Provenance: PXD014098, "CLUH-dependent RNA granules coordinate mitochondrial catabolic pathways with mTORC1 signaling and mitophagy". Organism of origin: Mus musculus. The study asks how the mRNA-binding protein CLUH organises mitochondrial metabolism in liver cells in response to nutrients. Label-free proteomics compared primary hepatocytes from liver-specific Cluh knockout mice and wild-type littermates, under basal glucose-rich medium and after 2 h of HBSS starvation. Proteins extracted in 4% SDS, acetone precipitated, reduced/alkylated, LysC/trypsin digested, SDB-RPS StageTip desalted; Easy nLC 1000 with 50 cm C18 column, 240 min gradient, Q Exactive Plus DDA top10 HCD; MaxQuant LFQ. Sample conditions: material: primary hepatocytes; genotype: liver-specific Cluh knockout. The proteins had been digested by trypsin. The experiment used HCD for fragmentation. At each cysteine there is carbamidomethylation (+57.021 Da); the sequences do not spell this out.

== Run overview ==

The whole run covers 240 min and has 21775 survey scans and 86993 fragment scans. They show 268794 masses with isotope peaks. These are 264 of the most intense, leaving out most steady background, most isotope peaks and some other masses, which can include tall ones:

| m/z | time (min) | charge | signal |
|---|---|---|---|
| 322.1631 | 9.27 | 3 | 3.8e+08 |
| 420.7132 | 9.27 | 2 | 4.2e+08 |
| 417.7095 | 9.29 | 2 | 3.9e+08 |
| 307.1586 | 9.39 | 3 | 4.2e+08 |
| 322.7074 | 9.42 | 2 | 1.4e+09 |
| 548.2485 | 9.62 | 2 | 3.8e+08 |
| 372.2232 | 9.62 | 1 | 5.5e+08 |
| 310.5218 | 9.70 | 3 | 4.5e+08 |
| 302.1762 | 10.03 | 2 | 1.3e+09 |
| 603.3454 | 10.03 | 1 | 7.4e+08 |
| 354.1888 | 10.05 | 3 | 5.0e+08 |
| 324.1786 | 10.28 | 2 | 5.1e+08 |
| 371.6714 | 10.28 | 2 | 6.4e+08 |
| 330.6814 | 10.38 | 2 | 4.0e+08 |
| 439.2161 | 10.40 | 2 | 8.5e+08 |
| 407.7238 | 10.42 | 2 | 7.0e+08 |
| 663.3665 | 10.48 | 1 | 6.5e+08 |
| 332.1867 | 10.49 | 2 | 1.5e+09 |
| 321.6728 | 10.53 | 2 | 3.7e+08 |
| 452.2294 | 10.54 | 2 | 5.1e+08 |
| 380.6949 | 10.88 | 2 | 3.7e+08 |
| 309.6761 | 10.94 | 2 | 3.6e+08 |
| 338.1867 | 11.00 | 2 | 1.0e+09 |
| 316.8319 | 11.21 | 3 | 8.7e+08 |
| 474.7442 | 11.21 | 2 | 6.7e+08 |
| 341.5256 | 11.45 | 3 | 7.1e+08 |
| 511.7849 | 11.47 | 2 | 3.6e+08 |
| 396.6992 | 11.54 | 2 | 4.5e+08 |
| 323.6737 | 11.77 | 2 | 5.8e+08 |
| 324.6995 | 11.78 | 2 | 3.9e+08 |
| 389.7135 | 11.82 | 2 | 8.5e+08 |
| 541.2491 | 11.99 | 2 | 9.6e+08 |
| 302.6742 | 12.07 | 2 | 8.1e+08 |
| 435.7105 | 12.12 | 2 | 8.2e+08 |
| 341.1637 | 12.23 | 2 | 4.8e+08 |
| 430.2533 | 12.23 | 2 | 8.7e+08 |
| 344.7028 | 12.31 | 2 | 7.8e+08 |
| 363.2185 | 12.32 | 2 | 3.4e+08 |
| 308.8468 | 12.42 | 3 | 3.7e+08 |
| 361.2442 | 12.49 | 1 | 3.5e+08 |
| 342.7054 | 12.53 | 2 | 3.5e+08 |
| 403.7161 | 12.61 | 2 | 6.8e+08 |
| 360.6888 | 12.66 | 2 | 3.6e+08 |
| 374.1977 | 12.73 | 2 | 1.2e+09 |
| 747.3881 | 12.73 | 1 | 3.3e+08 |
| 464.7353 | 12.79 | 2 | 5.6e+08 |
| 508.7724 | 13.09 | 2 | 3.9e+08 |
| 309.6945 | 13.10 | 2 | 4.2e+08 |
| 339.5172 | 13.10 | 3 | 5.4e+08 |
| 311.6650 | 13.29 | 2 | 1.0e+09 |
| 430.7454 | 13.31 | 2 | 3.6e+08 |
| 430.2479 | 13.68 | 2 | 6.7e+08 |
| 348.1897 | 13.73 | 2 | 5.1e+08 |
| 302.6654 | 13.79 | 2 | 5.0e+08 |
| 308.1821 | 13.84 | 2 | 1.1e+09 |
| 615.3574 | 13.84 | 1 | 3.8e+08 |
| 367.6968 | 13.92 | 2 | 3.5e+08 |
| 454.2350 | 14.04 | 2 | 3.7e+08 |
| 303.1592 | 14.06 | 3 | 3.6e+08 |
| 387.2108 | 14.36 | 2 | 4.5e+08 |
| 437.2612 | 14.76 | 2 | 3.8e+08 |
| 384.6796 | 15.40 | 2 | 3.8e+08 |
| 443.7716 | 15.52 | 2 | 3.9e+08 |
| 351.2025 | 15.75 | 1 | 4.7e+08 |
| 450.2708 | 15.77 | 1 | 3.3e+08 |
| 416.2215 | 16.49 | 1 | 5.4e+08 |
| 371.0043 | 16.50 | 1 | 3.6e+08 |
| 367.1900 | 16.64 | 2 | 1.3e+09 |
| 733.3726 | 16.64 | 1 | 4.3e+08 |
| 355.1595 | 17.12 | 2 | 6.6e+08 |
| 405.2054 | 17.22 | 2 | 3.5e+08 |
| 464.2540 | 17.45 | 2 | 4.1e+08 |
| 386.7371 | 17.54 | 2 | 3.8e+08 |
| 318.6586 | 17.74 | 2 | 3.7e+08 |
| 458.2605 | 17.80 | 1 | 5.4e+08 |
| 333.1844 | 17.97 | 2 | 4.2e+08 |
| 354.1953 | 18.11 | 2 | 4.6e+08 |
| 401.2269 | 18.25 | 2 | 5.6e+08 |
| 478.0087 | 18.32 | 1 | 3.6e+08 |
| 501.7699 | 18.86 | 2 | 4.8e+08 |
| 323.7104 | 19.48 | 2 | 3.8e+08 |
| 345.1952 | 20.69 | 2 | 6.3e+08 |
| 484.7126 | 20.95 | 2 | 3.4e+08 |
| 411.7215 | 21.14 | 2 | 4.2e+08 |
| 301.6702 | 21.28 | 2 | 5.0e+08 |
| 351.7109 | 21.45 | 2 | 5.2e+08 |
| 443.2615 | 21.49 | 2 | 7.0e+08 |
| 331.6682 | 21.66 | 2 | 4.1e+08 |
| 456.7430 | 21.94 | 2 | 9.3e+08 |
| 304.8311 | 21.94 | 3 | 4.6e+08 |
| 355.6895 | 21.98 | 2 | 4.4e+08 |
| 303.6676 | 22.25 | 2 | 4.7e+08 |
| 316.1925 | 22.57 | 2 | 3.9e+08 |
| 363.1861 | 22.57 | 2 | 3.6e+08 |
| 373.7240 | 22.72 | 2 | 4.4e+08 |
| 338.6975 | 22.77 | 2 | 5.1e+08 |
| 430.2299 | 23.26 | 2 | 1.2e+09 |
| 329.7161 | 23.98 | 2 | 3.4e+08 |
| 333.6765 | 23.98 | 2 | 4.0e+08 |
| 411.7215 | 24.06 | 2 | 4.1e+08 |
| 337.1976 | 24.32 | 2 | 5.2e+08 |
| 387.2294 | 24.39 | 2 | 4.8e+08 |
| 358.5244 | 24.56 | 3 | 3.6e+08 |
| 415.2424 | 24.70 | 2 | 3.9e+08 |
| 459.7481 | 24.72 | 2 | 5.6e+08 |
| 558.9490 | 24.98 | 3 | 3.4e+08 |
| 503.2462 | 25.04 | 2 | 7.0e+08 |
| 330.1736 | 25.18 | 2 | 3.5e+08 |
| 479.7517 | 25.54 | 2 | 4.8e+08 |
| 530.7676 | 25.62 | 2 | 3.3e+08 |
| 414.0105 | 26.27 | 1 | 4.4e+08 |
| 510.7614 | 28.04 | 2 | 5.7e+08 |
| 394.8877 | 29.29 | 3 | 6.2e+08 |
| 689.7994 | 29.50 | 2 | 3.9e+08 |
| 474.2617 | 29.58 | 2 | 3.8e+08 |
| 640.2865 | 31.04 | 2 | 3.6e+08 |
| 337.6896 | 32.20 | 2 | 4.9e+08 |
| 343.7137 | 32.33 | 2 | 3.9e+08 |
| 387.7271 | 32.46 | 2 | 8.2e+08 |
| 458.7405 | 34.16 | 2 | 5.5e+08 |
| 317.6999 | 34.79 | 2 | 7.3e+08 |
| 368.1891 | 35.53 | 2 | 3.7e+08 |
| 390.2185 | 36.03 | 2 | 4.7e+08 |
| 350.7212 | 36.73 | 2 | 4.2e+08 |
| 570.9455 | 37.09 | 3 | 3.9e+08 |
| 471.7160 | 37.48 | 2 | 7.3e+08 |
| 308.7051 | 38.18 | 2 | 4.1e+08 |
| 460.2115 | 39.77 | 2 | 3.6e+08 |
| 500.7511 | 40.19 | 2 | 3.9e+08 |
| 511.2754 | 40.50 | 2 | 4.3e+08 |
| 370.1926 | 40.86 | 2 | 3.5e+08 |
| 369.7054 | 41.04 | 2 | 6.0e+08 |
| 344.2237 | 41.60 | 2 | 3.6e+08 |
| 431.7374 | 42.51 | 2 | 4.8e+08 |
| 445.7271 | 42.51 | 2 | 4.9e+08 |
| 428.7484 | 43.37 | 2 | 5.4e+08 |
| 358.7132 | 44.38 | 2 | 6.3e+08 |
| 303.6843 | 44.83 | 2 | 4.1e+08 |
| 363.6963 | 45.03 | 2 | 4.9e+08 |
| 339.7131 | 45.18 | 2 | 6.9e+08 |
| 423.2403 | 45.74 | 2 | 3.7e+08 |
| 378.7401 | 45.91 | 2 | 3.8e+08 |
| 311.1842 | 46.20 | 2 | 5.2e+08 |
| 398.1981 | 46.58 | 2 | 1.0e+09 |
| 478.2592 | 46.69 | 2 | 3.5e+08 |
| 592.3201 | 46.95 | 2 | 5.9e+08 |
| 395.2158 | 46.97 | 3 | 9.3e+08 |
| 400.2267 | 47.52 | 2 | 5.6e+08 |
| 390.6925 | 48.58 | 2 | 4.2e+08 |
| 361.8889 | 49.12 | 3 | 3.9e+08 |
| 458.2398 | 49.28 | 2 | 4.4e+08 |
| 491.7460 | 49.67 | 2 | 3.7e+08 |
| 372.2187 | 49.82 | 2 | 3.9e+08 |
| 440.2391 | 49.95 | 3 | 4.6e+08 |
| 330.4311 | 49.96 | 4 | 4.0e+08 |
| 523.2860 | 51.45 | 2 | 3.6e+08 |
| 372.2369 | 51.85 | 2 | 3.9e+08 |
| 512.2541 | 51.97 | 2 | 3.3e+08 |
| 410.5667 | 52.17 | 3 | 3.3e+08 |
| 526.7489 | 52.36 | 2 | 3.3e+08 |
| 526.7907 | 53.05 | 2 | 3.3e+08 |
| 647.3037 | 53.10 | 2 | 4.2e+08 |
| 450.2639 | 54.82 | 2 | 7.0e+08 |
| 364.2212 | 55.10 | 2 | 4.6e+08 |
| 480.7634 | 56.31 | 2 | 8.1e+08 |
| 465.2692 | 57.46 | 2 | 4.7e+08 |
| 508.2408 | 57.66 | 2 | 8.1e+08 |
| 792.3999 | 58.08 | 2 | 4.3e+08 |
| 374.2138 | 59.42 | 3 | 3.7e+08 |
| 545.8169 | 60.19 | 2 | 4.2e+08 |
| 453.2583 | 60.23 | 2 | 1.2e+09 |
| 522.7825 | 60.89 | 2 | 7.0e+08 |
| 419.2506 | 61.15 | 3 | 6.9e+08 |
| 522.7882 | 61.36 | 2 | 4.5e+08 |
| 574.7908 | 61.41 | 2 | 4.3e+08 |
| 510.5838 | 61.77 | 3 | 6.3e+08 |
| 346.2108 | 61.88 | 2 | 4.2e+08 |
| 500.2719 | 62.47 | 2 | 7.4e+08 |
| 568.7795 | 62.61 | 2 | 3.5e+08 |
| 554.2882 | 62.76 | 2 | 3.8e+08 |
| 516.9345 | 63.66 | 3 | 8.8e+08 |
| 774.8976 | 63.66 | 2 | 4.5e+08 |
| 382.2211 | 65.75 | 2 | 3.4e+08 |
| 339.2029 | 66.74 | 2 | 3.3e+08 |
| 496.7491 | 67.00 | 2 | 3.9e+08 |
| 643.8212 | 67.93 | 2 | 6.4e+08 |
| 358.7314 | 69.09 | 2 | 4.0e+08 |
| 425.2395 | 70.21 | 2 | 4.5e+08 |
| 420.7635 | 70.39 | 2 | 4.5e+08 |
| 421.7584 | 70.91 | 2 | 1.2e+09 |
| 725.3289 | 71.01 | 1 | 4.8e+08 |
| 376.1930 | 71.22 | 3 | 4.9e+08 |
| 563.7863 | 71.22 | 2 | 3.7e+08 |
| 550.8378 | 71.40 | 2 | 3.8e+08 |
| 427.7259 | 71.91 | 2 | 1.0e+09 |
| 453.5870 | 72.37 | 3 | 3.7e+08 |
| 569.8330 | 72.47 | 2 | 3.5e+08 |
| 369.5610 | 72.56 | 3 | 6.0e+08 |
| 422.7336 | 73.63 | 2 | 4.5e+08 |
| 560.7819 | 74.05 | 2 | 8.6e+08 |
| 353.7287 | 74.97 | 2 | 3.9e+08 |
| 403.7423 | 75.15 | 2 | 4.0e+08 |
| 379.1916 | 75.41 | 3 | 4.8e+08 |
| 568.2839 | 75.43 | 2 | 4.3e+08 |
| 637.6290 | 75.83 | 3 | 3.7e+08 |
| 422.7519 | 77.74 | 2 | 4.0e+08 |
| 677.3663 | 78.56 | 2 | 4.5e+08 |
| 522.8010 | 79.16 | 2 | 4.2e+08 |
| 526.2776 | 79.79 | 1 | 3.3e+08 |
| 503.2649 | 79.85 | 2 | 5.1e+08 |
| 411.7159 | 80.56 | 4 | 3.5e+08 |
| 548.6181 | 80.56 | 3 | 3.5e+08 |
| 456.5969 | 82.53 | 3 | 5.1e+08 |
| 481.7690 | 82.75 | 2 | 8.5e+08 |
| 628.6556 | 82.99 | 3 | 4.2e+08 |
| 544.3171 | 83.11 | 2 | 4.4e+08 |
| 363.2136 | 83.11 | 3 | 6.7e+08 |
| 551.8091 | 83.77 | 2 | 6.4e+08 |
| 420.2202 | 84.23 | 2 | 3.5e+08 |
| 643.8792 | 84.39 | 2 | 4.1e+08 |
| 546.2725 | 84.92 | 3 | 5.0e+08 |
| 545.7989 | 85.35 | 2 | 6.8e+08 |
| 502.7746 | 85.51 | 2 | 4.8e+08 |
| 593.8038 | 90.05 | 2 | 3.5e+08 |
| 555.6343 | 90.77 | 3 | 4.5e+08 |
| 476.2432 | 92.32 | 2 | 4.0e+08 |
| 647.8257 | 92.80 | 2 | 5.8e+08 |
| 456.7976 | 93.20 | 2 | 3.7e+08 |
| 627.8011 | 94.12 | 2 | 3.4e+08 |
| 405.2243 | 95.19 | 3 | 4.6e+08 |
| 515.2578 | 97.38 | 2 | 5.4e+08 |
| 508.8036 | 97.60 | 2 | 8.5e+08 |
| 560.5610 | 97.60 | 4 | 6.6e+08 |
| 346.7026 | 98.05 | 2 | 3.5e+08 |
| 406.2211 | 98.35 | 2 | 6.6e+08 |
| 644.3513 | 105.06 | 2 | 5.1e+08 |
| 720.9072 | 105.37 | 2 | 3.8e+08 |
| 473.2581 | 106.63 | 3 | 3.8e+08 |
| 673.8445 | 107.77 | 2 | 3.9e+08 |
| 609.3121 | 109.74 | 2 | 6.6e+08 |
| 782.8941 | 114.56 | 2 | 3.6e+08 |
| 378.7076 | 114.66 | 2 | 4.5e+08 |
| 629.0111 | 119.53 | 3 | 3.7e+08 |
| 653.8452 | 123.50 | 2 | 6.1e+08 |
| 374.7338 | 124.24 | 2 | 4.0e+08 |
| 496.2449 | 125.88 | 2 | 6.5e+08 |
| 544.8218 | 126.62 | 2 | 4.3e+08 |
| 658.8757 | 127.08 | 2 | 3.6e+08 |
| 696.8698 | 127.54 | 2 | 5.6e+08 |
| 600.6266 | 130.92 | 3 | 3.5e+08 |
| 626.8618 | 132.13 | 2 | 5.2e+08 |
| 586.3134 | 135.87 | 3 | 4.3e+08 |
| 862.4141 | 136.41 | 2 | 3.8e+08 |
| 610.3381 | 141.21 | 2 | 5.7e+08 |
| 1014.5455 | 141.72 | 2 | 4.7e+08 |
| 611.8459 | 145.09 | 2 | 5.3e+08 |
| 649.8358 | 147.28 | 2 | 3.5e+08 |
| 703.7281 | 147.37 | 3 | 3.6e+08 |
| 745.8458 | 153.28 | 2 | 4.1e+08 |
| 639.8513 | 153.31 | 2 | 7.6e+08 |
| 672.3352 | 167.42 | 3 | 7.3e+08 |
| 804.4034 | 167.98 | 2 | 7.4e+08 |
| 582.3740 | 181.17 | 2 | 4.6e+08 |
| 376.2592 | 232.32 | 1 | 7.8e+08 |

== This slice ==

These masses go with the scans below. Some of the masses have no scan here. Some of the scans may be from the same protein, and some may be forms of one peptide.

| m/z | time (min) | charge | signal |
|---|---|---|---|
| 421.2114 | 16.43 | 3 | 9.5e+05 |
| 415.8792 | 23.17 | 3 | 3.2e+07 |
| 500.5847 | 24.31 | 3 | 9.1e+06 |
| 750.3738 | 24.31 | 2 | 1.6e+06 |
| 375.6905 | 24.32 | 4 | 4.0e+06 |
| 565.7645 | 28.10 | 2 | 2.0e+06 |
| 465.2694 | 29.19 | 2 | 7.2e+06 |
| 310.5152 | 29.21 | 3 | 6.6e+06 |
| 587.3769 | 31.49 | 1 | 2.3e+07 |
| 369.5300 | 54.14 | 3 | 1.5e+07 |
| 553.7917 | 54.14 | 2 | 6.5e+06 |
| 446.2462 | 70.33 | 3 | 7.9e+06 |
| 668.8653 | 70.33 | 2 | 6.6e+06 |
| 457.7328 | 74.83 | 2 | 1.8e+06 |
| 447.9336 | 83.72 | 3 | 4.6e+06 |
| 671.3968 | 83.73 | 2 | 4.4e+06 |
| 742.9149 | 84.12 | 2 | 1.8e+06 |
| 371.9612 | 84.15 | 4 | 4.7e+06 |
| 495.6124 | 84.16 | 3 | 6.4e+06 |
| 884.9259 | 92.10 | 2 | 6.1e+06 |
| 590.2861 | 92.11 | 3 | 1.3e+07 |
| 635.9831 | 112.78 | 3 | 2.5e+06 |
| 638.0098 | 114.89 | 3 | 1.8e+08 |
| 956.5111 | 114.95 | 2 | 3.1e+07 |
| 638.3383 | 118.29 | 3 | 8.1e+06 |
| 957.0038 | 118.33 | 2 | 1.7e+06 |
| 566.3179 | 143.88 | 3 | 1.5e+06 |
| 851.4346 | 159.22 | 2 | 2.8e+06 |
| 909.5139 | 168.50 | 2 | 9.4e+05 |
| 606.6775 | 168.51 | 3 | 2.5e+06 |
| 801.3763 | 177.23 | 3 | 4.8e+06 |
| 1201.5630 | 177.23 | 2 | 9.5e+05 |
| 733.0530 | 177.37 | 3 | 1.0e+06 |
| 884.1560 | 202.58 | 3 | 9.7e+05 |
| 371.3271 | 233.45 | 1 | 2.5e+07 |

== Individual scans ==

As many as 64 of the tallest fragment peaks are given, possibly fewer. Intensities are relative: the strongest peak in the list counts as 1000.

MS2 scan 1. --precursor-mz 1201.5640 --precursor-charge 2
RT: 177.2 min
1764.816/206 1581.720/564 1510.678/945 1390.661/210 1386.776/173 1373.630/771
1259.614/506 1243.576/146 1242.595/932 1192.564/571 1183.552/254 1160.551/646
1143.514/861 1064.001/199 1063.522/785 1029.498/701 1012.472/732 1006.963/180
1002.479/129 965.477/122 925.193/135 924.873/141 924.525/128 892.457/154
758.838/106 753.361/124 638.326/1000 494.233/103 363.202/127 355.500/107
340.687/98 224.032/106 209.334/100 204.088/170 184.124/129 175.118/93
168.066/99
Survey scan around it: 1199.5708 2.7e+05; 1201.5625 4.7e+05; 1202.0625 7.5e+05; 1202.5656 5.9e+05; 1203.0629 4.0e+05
Peptide matches:
1) FELGSSSIAHMVMGTTDQFSTR [almost certain, 99%]
Peak identities: 175.12 y1, 363.20 y3, 638.33 y5, 753.36 y6, 892.46 b9, 1006.96 y19 2+, 1012.47 y9, 1029.50 b10, 1063.52 y20 2+, 1064.00 b20 2+, 1143.51 y10, 1160.55 b11, 1192.56 prec-H2O 2+, 1242.60 y11, 1259.61 b12, 1373.63 y12, 1390.66 b13, 1510.68 y13, 1581.72 y14, 1764.82 b17

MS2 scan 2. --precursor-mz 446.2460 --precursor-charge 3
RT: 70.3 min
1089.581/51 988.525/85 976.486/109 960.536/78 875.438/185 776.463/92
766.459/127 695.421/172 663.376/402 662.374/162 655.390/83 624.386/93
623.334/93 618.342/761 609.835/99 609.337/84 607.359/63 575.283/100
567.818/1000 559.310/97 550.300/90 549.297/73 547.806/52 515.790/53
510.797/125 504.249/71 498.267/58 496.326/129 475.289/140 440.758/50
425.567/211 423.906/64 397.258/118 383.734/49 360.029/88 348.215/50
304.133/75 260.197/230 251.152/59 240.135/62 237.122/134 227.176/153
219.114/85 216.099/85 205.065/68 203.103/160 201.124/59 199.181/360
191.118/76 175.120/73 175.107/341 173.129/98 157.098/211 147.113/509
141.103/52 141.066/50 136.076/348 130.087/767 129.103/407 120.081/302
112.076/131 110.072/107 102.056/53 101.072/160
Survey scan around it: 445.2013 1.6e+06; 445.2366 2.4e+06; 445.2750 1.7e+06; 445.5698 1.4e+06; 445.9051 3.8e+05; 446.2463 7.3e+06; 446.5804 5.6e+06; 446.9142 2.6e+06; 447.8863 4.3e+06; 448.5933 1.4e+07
Peptide matches:
1) TTNERFLSQIK [almost certain, 99%]
Peak identities: 101.07 immonium Q, 102.06 immonium E, 120.08 immonium F, 129.10 y1-H2O, 130.09 y1-NH3, 147.11 y1, 173.13 int. LS-CO, 175.11 a2, 201.12 int. LS, 203.10 b2, 216.10 int. TN, 260.20 y2, 475.29 y4, 510.80 y8 2+, 559.31 y9-NH3 2+, 567.82 y9 2+, 609.34 y10-H2O 2+, 609.84 y10-NH3 2+, 618.34 y10 2+
Another precursor seems to contribute: M(+15.99)GVTYAAQVHLK (3+), giving 205.07 b2, 304.13 b3, 397.26 y3, 496.33 y4, 624.39 y5, 695.42 y6, 766.46 y7

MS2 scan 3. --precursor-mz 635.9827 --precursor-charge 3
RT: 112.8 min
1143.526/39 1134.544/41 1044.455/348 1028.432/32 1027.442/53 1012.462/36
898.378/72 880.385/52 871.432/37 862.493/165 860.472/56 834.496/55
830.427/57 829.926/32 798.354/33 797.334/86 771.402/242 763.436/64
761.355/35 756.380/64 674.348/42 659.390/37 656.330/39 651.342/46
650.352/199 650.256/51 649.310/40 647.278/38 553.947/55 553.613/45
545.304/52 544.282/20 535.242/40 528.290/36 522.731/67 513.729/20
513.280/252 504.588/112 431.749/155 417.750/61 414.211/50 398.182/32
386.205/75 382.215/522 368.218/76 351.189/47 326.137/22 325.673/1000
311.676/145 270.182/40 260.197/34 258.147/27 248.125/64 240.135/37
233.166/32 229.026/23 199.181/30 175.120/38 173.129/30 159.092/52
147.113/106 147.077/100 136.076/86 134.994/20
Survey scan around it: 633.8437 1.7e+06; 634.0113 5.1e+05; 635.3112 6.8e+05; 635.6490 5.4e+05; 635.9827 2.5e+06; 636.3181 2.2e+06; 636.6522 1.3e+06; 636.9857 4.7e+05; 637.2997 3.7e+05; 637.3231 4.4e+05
Peptide matches:
1) ELRFLSNCNPEQLER isolated at M+1 [highly likely, 90%]
Peak identities: 175.12 y1, 386.21 y6 2+, 528.29 b4-H2O, 545.30 y4, 659.39 b5, 674.35 y5, 771.40 y6, 860.47 b7, 1134.54 b9

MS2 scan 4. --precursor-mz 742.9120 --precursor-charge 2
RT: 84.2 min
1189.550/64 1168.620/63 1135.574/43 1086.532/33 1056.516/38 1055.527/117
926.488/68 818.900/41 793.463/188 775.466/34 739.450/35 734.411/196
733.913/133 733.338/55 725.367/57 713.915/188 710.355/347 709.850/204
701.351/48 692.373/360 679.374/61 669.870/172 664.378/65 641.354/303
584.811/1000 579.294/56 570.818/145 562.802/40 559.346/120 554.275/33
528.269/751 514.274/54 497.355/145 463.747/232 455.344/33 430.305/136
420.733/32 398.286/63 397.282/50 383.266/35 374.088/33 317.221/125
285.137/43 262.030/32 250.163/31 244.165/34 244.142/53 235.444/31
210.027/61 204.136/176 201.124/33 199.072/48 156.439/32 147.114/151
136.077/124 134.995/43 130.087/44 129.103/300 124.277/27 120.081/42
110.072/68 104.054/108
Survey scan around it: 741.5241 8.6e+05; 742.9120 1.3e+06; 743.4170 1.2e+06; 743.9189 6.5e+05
Peptide matches:
1) SRTAYLPHELLGK [almost certain, 99%]
Peak identities: 110.07 immonium H, 129.10 y1-H2O, 130.09 y1-NH3, 136.08 immonium Y, 147.11 y1, 204.14 y2, 244.14 b2, 317.22 y3, 430.31 y4, 463.75 b8 2+, 528.27 b9 2+, 559.35 y5, 570.82 y10 2+, 579.29 b5, 584.81 b10 2+, 641.35 b11 2+, 664.38 a6, 669.87 b12 2+, 679.37 y6-NH3, 692.37 b6, 733.91 prec-H2O 2+, 734.41 prec-NH3 2+, 793.46 y7, 926.49 b8, 1055.53 b9, 1168.62 b10

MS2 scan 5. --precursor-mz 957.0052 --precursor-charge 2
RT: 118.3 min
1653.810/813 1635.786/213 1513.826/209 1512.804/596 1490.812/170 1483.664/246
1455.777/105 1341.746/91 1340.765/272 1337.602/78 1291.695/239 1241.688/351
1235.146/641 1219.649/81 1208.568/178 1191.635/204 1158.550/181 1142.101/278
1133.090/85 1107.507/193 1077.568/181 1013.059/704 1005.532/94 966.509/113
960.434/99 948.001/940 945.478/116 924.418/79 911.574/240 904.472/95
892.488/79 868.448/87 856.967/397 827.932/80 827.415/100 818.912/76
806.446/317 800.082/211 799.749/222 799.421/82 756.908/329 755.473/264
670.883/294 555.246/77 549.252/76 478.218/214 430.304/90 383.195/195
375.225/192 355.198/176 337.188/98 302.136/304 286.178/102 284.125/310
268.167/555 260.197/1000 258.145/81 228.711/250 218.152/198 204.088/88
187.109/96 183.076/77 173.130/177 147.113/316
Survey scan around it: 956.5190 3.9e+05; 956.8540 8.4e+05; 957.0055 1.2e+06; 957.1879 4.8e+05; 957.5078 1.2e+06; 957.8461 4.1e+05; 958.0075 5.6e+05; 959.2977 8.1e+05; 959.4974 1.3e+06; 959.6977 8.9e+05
Peptide matches:
1) Q(+0.98)ATVGDVNTDRPGLLDLK [almost certain, 99%]
Peak identities: 147.11 y1, 183.08 b2-H2O, 258.15 int. TVG, 260.20 y2, 268.17 int. PGL, 284.13 b3-H2O, 302.14 b3, 375.23 y3, 383.20 b4-H2O, 555.25 b6-H2O, 670.88 y12 2+, 755.47 y7, 756.91 y14 2+, 806.45 y15 2+, 827.42 b16 2+, 856.97 y16 2+, 892.49 y17 2+, 911.57 y8, 948.00 prec-H2O 2+, 1158.55 b11, 1241.69 y11, 1340.77 y12, 1455.78 y13, 1512.80 y14, 1635.79 b16-H2O, 1653.81 b16

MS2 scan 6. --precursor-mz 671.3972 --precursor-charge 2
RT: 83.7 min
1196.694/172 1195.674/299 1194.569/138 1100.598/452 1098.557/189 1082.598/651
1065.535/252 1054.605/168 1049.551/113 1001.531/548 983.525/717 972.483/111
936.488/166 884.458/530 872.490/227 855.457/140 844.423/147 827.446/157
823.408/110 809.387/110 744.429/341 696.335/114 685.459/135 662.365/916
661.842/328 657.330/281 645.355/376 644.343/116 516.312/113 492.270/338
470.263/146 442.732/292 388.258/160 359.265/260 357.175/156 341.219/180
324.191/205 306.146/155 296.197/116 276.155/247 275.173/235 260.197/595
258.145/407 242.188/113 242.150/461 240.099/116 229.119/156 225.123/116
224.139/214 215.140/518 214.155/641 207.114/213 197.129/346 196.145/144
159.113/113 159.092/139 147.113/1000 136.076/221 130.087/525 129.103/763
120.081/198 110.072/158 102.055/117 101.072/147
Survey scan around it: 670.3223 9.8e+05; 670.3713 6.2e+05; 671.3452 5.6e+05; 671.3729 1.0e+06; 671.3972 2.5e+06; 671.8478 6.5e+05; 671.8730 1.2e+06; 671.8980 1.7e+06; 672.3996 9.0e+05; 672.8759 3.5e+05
Peptide matches:
1) VRNATDAVGVVLK [almost certain, 99%]
Peak identities: 129.10 y1-H2O, 130.09 y1-NH3, 147.11 y1, 242.19 y2-H2O, 260.20 y2, 359.27 y3, 442.73 b9 2+, 492.27 b10 2+, 657.33 b6, 685.46 y7, 827.45 b8, 884.46 b9, 983.53 b10, 1054.61 a11, 1082.60 b11, 1195.67 b12
Another precursor seems to contribute: QLVEQVEQIQK (2+), giving 242.15 b2, 275.17 y2, 341.22 b3, 388.26 y3, 470.26 b4, 516.31 y4, 645.36 y5, 744.43 y6, 1001.53 y8, 1100.60 y9

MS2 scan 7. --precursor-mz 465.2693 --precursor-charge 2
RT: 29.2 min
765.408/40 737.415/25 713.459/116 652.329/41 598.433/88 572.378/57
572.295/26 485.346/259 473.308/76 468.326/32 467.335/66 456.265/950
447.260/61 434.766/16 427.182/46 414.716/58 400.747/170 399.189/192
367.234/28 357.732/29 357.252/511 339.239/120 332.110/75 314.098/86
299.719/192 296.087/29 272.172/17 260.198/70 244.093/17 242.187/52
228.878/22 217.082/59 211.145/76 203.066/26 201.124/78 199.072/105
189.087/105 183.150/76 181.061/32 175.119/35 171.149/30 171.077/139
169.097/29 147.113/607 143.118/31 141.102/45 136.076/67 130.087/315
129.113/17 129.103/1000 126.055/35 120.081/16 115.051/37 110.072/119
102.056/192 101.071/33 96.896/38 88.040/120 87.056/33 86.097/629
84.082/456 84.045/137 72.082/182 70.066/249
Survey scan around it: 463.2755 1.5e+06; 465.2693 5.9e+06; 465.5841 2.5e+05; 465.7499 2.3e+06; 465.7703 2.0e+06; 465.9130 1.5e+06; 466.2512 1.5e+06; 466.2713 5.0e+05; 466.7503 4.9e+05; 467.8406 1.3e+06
Peptide matches:
1) ESDIKPLK [almost certain, 99%]
Peak identities: 70.07 immonium P, 84.05 immonium E-H2O, 84.08 immonium K-NH3, 86.10 immonium L/I, 88.04 immonium D, 102.06 a1, 129.10 y1-H2O, 130.09 y1-NH3, 147.11 y1, 183.15 int. PL-CO, 189.09 a2, 199.07 b2-H2O, 203.07 int. SD, 211.15 int. PL, 217.08 b2, 242.19 y2-H2O, 260.20 y2, 299.72 y5 2+, 314.10 b3-H2O, 332.11 b3, 339.24 y3-H2O, 357.25 y3, 400.75 y7 2+, 427.18 b4-H2O, 456.27 prec-H2O 2+, 467.34 y4-H2O, 485.35 y4, 598.43 y5, 652.33 b6-H2O, 713.46 y6

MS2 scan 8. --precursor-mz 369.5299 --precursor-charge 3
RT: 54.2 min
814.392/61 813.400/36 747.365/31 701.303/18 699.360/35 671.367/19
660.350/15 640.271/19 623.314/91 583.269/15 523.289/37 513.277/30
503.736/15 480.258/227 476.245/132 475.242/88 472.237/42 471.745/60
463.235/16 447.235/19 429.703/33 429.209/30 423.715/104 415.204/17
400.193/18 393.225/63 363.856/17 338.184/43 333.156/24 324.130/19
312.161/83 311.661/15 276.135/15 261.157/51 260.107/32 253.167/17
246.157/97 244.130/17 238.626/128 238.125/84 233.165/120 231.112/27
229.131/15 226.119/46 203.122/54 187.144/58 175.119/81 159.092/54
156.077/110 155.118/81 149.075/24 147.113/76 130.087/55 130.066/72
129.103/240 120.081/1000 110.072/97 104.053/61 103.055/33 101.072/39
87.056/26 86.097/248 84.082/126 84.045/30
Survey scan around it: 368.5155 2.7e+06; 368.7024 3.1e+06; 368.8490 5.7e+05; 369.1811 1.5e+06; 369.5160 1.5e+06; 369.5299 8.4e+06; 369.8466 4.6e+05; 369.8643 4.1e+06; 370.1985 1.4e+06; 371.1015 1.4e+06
Peptide matches:
1) FLRENWNK [almost certain, 99%]
Peak identities: 84.05 immonium E-H2O, 84.08 immonium K-NH3, 86.10 immonium L/I, 87.06 immonium N, 120.08 immonium F, 129.10 y1-H2O, 130.09 y1-NH3, 147.11 y1, 159.09 immonium W, 233.17 a2, 244.13 y2-NH3, 261.16 b2, 363.86 prec-NH3 3+, 400.19 int. REN, 415.20 b6-NH3 2+, 423.72 b6 2+, 447.24 y3, 471.75 y7-NH3 2+, 480.26 y7 2+, 513.28 int. LREN, 660.35 b5

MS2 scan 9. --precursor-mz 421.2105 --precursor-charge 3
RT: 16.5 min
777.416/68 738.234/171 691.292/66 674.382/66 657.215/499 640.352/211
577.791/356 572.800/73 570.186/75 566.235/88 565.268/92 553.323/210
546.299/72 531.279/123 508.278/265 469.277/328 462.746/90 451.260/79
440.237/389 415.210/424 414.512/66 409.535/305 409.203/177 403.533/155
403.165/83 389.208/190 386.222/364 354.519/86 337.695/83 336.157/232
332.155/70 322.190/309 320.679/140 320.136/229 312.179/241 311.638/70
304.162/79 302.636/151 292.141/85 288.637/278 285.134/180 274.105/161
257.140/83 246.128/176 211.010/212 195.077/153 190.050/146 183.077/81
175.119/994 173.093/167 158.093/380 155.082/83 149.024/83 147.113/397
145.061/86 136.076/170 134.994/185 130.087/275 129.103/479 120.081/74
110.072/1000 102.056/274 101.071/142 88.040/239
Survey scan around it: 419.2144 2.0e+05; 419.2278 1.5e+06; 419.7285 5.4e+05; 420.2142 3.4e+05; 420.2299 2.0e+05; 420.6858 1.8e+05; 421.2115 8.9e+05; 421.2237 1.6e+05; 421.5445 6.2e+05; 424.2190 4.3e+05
Peptide matches:
1) EAHFHSLQHR [almost certain, 99%]
Peak identities: 101.07 immonium Q, 102.06 a1, 110.07 immonium H, 120.08 immonium F, 158.09 y1-NH3, 173.09 a2, 175.12 y1, 183.08 b2-H2O, 257.14 int. HF-CO, 285.13 int. HF, 302.64 b5-H2O 2+, 311.64 b5 2+, 312.18 y2, 320.14 b3-H2O, 320.68 y5 2+, 354.52 y8 3+, 389.21 y6 2+, 415.21 prec-H2O 3+, 440.24 y3, 462.75 y7 2+, 531.28 y8 2+, 553.32 y4, 640.35 y5, 691.29 b6-H2O, 777.42 y6

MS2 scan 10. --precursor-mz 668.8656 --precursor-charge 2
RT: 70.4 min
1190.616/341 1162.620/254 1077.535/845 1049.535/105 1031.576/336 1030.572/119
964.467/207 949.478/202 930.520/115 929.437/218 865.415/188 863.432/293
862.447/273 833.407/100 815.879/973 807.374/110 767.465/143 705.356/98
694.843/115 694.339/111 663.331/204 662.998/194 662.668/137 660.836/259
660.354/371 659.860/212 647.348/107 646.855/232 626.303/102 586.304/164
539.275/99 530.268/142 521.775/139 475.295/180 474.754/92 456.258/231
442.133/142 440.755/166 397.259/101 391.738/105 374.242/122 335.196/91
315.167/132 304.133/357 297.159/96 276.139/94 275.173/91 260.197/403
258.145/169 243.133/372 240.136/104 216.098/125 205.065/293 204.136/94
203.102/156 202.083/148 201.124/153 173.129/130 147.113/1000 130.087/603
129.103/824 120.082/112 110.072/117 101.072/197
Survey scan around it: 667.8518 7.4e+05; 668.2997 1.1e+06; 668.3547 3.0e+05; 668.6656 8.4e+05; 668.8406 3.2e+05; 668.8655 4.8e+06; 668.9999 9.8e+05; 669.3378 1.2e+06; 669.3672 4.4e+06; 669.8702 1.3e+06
Same neutral mass as scan 2, at another charge and at about the same time. Recurring here: that scan's b2, y1, y2 and y4.
Peptide matches:
1) TTNERFLSQIK [almost certain, 99%]
Peak identities: 101.07 immonium Q, 120.08 immonium F, 129.10 y1-H2O, 130.09 y1-NH3, 147.11 y1, 203.10 b2, 260.20 y2, 475.30 y4, 530.27 b9-H2O 2+, 539.28 b9 2+, 659.86 prec-H2O 2+, 660.35 prec-NH3 2+, 862.45 b7, 949.48 b8, 1049.54 a9, 1077.54 b9, 1162.62 a10, 1190.62 b10

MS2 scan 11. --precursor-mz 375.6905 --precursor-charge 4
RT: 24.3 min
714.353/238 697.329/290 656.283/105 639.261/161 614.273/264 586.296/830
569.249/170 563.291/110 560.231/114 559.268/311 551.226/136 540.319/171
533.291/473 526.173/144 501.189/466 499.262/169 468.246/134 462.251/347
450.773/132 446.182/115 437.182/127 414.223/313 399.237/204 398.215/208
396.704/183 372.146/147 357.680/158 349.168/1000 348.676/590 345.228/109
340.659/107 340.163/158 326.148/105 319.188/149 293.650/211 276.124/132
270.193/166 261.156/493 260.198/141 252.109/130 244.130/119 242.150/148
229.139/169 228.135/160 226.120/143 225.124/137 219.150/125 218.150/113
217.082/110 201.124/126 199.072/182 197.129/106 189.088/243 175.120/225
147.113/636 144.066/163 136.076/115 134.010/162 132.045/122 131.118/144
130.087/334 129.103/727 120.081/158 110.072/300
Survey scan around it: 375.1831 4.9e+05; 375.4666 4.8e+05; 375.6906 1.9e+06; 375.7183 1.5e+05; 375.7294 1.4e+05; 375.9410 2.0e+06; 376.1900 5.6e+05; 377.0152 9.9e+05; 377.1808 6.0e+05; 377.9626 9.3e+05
Peptide matches:
1) NCRELLQSTHNK [almost certain, 99%]
Peak identities: 110.07 immonium H, 129.10 y1-H2O, 130.09 y1-NH3, 147.11 y1, 189.09 int. ST, 242.15 int. LQ, 244.13 y2-NH3, 252.11 int. HN, 261.16 y2, 293.65 y5 2+, 326.15 int. STH, 348.68 y6-H2O 2+, 349.17 y6-NH3 2+, 357.68 y6 2+, 398.22 y3, 399.24 int. REL, 414.22 y7 2+, 446.18 int. CRE, 462.25 y8-NH3 2+, 499.26 y4, 559.27 int. CREL, 560.23 b4, 586.30 y5, 656.28 b5-NH3, 697.33 y6-NH3, 714.35 y6

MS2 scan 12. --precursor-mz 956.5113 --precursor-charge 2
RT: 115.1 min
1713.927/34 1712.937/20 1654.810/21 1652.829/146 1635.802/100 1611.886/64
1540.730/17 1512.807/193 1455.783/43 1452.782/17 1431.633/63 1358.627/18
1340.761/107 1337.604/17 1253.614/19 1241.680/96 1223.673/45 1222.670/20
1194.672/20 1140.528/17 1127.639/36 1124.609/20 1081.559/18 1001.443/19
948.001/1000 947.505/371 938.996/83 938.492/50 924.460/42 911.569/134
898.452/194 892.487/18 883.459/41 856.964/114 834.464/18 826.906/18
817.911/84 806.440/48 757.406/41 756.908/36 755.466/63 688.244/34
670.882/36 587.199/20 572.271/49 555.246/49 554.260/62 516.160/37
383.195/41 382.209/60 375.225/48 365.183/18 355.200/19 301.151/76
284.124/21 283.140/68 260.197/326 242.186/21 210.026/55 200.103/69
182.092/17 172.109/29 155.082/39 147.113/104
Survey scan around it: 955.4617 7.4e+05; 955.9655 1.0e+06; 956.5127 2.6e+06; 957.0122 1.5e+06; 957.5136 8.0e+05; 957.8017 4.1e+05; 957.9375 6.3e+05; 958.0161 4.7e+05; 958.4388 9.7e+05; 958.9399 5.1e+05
Against scan 5, this peptide measures about 0.99 Da lighter. The peaks in common include that scan's y12, y12 2+, y13, y14, y14 2+, y15 2+, y16 2+ and y17 2+. Shifted by that mass: that scan's b3 to 301.15, b16 to 1652.83.
Peptide matches:
1) QATVGDVNTDRPGLLDLK [almost certain, 99%]
Peak identities: 147.11 y1, 155.08 int. PG, 172.11 a2, 182.09 b2-H2O, 200.10 b2, 242.19 y2-H2O, 260.20 y2, 283.14 b3-H2O, 284.12 b3-NH3, 301.15 b3, 375.23 y3, 382.21 b4-H2O, 383.20 b4-NH3, 554.26 b6-H2O, 555.25 b6-NH3, 572.27 b6, 670.88 y12 2+, 755.47 y7, 756.91 y14 2+, 757.41 y14 2+ isotope, 806.44 y15 2+, 817.91 b16-H2O 2+, 856.96 y16 2+, 883.46 b17 2+, 892.49 y17 2+, 911.57 y8, 947.51 prec-H2O 2+, 948.00 prec-NH3 2+, 1127.64 y10, 1140.53 b11-NH3, 1223.67 y11-H2O, 1241.68 y11, 1340.76 y12, 1455.78 y13, 1512.81 y14, 1611.89 y15, 1635.80 b16-NH3, 1652.83 b16, 1712.94 y16, 1713.93 y16 isotope

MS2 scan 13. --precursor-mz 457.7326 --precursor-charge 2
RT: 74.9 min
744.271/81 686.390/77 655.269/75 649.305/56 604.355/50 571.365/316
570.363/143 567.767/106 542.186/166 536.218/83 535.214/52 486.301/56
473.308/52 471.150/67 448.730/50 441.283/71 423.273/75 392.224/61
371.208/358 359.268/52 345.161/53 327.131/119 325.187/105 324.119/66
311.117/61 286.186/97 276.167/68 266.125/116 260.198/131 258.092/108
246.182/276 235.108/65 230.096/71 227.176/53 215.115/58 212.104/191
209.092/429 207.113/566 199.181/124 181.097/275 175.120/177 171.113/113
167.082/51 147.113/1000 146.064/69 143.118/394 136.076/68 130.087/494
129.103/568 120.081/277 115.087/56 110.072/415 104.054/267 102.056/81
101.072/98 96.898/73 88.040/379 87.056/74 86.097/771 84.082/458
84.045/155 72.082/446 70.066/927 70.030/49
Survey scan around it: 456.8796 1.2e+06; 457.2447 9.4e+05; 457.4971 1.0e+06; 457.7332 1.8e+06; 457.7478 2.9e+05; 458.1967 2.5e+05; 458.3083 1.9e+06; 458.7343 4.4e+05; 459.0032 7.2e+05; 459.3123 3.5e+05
Peptide matches:
1) (+42.01)-MHCAILK [almost certain, 99%]
Peak identities: 84.08 immonium K-NH3, 86.10 immonium L/I, 104.05 immonium M, 110.07 immonium H, 129.10 y1-H2O, 130.09 y1-NH3, 146.06 a1, 147.11 y1, 260.20 y2, 311.12 b2, 345.16 int. CAI, 371.21 y6 2+, 448.73 prec-H2O 2+, 471.15 b3, 542.19 b4, 604.36 y5, 655.27 b5

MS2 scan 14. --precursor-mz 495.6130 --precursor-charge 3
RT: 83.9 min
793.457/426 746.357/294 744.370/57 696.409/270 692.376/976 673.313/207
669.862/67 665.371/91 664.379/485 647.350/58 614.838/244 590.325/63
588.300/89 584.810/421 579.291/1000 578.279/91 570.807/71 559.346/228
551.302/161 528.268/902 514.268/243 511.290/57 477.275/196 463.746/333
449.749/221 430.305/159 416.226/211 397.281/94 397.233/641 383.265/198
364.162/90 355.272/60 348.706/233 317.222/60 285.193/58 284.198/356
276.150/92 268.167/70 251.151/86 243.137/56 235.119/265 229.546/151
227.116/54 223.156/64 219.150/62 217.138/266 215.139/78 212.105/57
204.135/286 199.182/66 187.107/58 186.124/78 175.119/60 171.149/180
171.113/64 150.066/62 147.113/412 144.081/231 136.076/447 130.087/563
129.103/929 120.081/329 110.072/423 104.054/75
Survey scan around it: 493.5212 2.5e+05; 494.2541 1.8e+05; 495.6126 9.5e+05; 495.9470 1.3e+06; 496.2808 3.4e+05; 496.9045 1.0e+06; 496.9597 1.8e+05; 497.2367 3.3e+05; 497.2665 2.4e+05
Same neutral mass as scan 4, in a different charge state and at about the same time. Recurring here: that scan's b10 2+, b12 2+, y1, y2, y3, y4, y5 and y7.
Peptide matches:
1) SRTAYLPHELLGK [almost certain, 99%]
Peak identities: 110.07 immonium H, 129.10 y1-H2O, 130.09 y1-NH3, 136.08 immonium Y, 147.11 y1, 171.11 int. LG, 186.12 y2-H2O, 187.11 y2-NH3, 204.14 y2, 215.14 int. EL-CO, 227.12 b2-NH3, 235.12 int. PH, 243.14 int. EL, 284.20 int. LLG, 317.22 y3, 348.71 y6 2+, 364.16 int. PHE, 397.23 y7 2+, 416.23 b4, 430.31 y4, 463.75 b8 2+, 528.27 b9 2+, 559.35 y5, 579.29 b5, 584.81 b10 2+, 647.35 int. PHELLG, 664.38 a6, 669.86 b12 2+, 692.38 b6, 696.41 y6, 793.46 y7

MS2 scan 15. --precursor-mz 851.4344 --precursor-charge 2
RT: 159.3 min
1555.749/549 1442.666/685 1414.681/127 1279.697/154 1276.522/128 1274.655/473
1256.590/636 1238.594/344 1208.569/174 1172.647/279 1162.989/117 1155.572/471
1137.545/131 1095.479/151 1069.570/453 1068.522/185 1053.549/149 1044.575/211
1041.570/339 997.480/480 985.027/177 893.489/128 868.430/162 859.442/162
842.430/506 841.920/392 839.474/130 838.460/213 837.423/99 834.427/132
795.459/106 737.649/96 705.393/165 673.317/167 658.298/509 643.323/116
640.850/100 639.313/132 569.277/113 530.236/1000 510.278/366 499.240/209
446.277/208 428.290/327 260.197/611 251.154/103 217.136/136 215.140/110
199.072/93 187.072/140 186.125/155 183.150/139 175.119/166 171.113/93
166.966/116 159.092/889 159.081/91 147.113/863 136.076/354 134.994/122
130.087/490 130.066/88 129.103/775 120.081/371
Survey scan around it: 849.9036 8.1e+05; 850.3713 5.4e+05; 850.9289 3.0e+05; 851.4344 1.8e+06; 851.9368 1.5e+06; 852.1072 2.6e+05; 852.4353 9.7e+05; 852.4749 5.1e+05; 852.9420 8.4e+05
Peptide matches:
1) (-17.03)-QRFDQPLEASTWLK [almost certain, 99%]
Peak identities: 120.08 immonium F, 129.10 y1-H2O, 130.09 y1-NH3, 147.11 y1, 159.09 immonium W, 260.20 y2, 446.28 y3, 499.24 b8 2+, 530.24 b4, 569.28 b10-H2O 2+, 658.30 b5, 705.39 y6, 834.43 y7, 842.43 prec-H2O 2+, 868.43 b7, 997.48 b8, 1044.58 y9, 1068.52 b9, 1137.55 b10-H2O, 1172.65 y10, 1238.59 b11-H2O, 1256.59 b11, 1414.68 a12, 1442.67 b12, 1555.75 b13

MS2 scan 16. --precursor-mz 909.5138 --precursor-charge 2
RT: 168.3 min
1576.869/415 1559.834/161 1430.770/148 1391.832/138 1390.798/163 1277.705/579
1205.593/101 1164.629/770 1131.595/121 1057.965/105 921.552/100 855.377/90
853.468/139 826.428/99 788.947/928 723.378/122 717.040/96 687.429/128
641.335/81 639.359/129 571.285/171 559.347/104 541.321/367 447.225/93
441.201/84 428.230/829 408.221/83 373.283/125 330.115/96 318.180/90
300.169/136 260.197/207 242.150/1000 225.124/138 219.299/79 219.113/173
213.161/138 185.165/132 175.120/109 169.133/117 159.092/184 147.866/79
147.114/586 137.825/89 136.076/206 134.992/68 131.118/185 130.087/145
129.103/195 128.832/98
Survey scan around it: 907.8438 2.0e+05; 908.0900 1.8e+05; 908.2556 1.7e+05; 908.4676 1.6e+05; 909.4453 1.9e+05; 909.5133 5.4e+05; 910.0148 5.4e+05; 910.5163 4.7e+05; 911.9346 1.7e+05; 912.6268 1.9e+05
Peptide matches:
1) LQWLLDQSFKGEIIK [almost certain, 99%]
Peak identities: 129.10 y1-H2O, 130.09 y1-NH3, 147.11 y1, 159.09 immonium W, 225.12 b2-NH3, 242.15 b2, 260.20 y2, 300.17 int. WL, 373.28 y3, 428.23 b3, 541.32 b4, 559.35 y5, 639.36 y11 2+, 723.38 b12 2+, 788.95 y13 2+, 921.55 y8, 1131.60 b9, 1164.63 y10, 1277.71 y11, 1390.80 y12, 1559.83 y13-NH3, 1576.87 y13

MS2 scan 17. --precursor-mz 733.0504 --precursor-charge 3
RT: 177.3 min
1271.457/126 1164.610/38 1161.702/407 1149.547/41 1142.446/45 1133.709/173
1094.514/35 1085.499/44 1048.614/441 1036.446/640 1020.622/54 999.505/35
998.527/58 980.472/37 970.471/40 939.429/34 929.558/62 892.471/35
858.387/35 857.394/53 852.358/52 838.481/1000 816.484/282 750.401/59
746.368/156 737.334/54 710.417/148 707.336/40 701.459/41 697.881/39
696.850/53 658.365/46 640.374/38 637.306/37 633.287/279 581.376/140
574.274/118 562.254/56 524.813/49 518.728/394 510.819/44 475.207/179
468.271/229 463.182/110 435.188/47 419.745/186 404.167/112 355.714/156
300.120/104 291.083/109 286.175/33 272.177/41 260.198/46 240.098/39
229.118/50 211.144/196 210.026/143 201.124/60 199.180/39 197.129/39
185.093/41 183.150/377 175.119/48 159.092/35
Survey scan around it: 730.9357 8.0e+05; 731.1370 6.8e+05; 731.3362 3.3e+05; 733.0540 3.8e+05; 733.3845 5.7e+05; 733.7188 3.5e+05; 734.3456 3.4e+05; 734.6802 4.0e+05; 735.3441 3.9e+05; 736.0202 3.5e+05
Peptide matches: unidentified

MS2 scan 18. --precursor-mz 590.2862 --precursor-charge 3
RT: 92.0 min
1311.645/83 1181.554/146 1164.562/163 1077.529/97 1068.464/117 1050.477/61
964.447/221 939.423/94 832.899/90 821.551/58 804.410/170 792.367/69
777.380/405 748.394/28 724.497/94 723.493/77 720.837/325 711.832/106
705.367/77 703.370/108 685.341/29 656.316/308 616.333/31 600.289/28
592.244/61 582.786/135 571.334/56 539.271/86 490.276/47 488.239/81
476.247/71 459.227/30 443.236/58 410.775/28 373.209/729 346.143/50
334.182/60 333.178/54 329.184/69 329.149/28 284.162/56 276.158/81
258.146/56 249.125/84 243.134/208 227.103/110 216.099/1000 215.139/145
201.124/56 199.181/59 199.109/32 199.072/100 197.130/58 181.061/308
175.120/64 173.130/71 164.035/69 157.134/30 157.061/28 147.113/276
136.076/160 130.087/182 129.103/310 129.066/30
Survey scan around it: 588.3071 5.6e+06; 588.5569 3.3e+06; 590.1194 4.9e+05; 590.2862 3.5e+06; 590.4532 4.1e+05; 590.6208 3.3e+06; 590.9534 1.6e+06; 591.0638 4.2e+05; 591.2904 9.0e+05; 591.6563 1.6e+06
Peptide matches:
1) SQIEFSLCTSKDPEK [almost certain, 99%]
Peak identities: 129.10 y1-H2O, 130.09 y1-NH3, 147.11 y1, 173.13 int. SL-CO, 199.07 b2-NH3, 199.11 int. PE-CO, 201.12 int. SL, 215.14 int. IE-CO, 216.10 b2, 227.10 int. PE, 243.13 int. IE, 258.15 y2-H2O, 276.16 y2, 329.18 b3, 373.21 y3, 488.24 y4, 539.27 y9 2+, 582.79 y10 2+, 616.33 y5, 656.32 y11 2+, 703.37 y6, 711.83 y12-H2O 2+, 720.84 y12 2+, 777.38 y13 2+, 804.41 y7, 832.90 y14-NH3 2+, 964.45 y8, 1077.53 y9, 1164.56 y10, 1311.65 y11

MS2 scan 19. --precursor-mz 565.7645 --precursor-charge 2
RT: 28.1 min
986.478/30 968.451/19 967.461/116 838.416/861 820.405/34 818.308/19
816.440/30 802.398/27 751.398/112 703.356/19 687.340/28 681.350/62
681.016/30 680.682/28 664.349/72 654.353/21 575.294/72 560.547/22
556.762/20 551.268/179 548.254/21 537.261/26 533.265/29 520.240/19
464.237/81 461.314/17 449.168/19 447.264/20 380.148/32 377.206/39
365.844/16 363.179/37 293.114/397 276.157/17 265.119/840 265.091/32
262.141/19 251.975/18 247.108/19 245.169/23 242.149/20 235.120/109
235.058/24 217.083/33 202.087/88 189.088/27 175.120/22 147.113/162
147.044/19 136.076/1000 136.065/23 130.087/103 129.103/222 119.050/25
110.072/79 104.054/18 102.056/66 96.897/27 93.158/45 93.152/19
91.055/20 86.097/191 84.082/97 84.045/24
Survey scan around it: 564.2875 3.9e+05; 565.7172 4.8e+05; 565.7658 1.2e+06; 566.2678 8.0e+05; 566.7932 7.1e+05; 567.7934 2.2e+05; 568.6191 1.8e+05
Peptide matches:
1) YQ(+0.98)SSLSSTEK [almost certain, 99%]
Peak identities: 84.05 immonium E-H2O, 84.08 immonium K-NH3, 86.10 immonium L/I, 102.06 immonium E, 129.10 y1-H2O, 130.09 y1-NH3, 136.08 immonium Y, 147.11 y1, 189.09 int. ST, 217.08 int. Q(+0.98)S, 265.12 a2, 276.16 y2, 293.11 b2, 377.21 y3, 380.15 b3, 449.17 b4-H2O, 464.24 y4, 533.27 y5-H2O, 551.27 y5, 556.76 prec-H2O 2+, 664.35 y6, 751.40 y7, 820.41 y8-H2O, 838.42 y8, 967.46 y9

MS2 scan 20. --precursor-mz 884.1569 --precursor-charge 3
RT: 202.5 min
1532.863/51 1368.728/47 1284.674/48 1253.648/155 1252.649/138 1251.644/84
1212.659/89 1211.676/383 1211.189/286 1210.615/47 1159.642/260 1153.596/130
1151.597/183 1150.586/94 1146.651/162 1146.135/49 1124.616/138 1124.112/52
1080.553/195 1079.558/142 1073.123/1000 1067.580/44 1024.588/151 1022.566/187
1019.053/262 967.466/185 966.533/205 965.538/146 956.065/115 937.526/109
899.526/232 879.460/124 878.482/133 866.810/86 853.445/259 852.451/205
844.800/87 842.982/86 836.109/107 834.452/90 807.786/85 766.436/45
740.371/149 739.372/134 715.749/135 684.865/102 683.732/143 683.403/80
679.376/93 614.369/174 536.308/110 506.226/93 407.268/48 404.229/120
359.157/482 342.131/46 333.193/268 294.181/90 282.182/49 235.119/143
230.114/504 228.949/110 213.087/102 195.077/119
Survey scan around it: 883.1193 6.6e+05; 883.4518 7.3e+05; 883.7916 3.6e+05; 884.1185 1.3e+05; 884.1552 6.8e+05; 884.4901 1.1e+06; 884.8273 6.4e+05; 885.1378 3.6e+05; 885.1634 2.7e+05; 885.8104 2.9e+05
Peptide matches:
1) TQEFPHILTLIGRNPVGYPLAWK [almost certain, 99%]
Peak identities: 213.09 b2-NH3, 230.11 b2, 235.12 int. PH, 282.18 int. PLA, 333.19 y2, 342.13 b3-NH3, 359.16 b3, 404.23 y3, 506.23 b4, 614.37 y5, 679.38 y12 2+, 807.79 y21 3+, 834.45 y7, 842.98 y15 2+, 878.48 prec-NH3 3+, 899.53 y16 2+, 937.53 b17 2+, 956.07 y17 2+, 1019.05 b18 2+, 1024.59 y18 2+, 1067.58 b19 2+, 1073.12 y19 2+, 1124.11 b20 2+, 1146.65 y20 2+, 1159.64 b21 2+, 1211.19 y21 2+

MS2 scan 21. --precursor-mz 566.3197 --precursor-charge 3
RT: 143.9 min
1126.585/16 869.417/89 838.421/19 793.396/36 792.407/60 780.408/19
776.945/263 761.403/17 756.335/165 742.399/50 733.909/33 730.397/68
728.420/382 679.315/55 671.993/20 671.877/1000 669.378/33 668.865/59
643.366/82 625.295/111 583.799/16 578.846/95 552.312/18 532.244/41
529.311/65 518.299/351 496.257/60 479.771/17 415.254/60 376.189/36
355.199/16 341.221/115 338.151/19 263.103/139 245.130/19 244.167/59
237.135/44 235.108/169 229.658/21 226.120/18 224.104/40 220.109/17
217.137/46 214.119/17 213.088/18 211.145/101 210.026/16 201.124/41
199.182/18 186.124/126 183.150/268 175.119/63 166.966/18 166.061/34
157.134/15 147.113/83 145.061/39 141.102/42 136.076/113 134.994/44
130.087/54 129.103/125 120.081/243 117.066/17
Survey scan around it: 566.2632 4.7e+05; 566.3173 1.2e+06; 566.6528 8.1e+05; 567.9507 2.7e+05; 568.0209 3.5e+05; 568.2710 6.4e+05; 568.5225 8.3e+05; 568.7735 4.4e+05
Peptide matches:
1) GSPLGEVVEQGLTRVR [almost certain, 99%]
Peak identities: 117.07 a2, 145.06 b2, 175.12 y1, 214.12 a3, 224.10 b3-H2O, 355.20 b4, 415.25 y7 2+, 479.77 y8 2+, 518.30 y14 3+, 529.31 y9 2+, 578.85 y10 2+, 643.37 y11 2+, 671.88 y12 2+, 728.42 y13 2+, 776.95 y14 2+
Another precursor seems to contribute: DFLMEFSSR (2+), giving 263.10 b2, 376.19 b3, 625.30 y5, 756.34 y6, 869.42 y7

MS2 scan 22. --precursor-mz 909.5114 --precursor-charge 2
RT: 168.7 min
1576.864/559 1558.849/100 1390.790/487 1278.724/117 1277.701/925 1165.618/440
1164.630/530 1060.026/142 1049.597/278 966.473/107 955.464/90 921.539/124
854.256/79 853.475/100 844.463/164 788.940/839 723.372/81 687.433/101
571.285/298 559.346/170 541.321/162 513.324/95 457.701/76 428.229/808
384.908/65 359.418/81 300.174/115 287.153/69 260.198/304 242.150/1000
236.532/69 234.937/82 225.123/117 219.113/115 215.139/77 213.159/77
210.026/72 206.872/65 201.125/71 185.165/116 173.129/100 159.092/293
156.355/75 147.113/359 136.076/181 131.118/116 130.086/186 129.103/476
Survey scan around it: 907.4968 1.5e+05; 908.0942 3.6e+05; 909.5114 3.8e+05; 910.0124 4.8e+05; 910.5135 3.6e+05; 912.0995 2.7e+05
Same precursor as scan 16 and at about the same time. Recurring here: scan 16's y2, y5, y8, y10, y11, y12, y13 and y13 2+.
Peptide matches:
1) LQWLLDQSFKGEIIK [almost certain, 99%]
Peak identities: 129.10 y1-H2O, 130.09 y1-NH3, 147.11 y1, 159.09 immonium W, 225.12 b2-NH3, 242.15 b2, 260.20 y2, 428.23 b3, 541.32 b4, 559.35 y5, 687.43 y6, 723.37 b12 2+, 788.94 y13 2+, 844.46 y14-NH3 2+, 921.54 y8, 1049.60 y9, 1164.63 y10, 1277.70 y11, 1390.79 y12, 1558.85 b13, 1576.86 y13

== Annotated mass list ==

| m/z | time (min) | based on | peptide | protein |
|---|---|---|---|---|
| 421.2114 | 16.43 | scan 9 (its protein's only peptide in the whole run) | EAHFHSLQHR | Vcf1 (rests on one peptide) |
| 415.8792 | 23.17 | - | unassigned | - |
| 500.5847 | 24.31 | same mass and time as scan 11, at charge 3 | NCRELLQSTHNK | Dap3 |
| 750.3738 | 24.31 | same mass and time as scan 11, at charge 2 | NCRELLQSTHNK | Dap3 |
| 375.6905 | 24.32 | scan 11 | NCRELLQSTHNK | Dap3 |
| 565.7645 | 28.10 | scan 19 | YQ(+0.98)SSLSSTEK | Erap1 |
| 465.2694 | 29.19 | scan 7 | ESDIKPLK | Lbr |
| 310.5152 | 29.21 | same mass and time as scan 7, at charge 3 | ESDIKPLK | Lbr |
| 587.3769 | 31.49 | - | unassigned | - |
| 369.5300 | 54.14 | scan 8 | FLRENWNK | Erap1 |
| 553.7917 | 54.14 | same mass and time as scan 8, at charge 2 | FLRENWNK | Erap1 |
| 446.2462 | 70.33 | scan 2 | TTNERFLSQIK | Dap3 |
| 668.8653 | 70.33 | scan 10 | TTNERFLSQIK | Dap3 |
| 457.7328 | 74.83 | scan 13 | (+42.01)-MHCAILK | Bbox1 |
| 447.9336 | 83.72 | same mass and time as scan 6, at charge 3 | VRNATDAVGVVLK | Dap3 |
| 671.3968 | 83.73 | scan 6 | VRNATDAVGVVLK | Dap3 |
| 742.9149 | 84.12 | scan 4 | SRTAYLPHELLGK | Dap3 |
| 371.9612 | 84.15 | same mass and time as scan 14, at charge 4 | SRTAYLPHELLGK | Dap3 |
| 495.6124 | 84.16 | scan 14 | SRTAYLPHELLGK | Dap3 |
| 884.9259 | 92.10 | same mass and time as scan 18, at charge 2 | SQIEFSLCTSKDPEK | Erap1 |
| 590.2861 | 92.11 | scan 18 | SQIEFSLCTSKDPEK | Erap1 |
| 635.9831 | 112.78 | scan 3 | ELRFLSNCNPEQLER isolated at M+1 | Dap3 |
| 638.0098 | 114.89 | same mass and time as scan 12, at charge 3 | QATVGDVNTDRPGLLDLK | Dbi |
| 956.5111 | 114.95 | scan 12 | QATVGDVNTDRPGLLDLK | Dbi |
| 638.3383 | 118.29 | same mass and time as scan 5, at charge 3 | Q(+0.98)ATVGDVNTDRPGLLDLK | Dbi |
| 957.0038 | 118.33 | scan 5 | Q(+0.98)ATVGDVNTDRPGLLDLK | Dbi |
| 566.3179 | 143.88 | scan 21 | GSPLGEVVEQGLTRVR | Dap3 |
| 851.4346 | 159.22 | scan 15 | (-17.03)-QRFDQPLEASTWLK | Dap3 |
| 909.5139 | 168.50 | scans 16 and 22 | LQWLLDQSFKGEIIK | Erap1 |
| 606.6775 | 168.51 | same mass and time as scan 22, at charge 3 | LQWLLDQSFKGEIIK | Erap1 |
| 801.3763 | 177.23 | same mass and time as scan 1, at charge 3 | FELGSSSIAHMVMGTTDQFSTR | Erap1 |
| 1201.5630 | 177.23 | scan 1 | FELGSSSIAHMVMGTTDQFSTR | Erap1 |
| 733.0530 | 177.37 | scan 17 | unassigned | - |
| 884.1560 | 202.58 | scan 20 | TQEFPHILTLIGRNPVGYPLAWK | Erap1 |
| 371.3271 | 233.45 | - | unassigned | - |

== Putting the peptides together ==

- Scans 1, 8, 16, 18, 19, 20 and 22: 6 peptides of Endoplasmic reticulum aminopeptidase 1 (Erap1, Q9EQH2). These scans cover residues 778-848 and 853-874 of its 930 residues.
- Scans 2, 3, 4, 6, 10, 11, 14, 15 and 21: 7 peptides of Small ribosomal subunit protein mS29 (Dap3, Q9ER88). These scans cover residues 157-182, 186-196, 212-238, 312-324 and 372-386 of its 391 residues.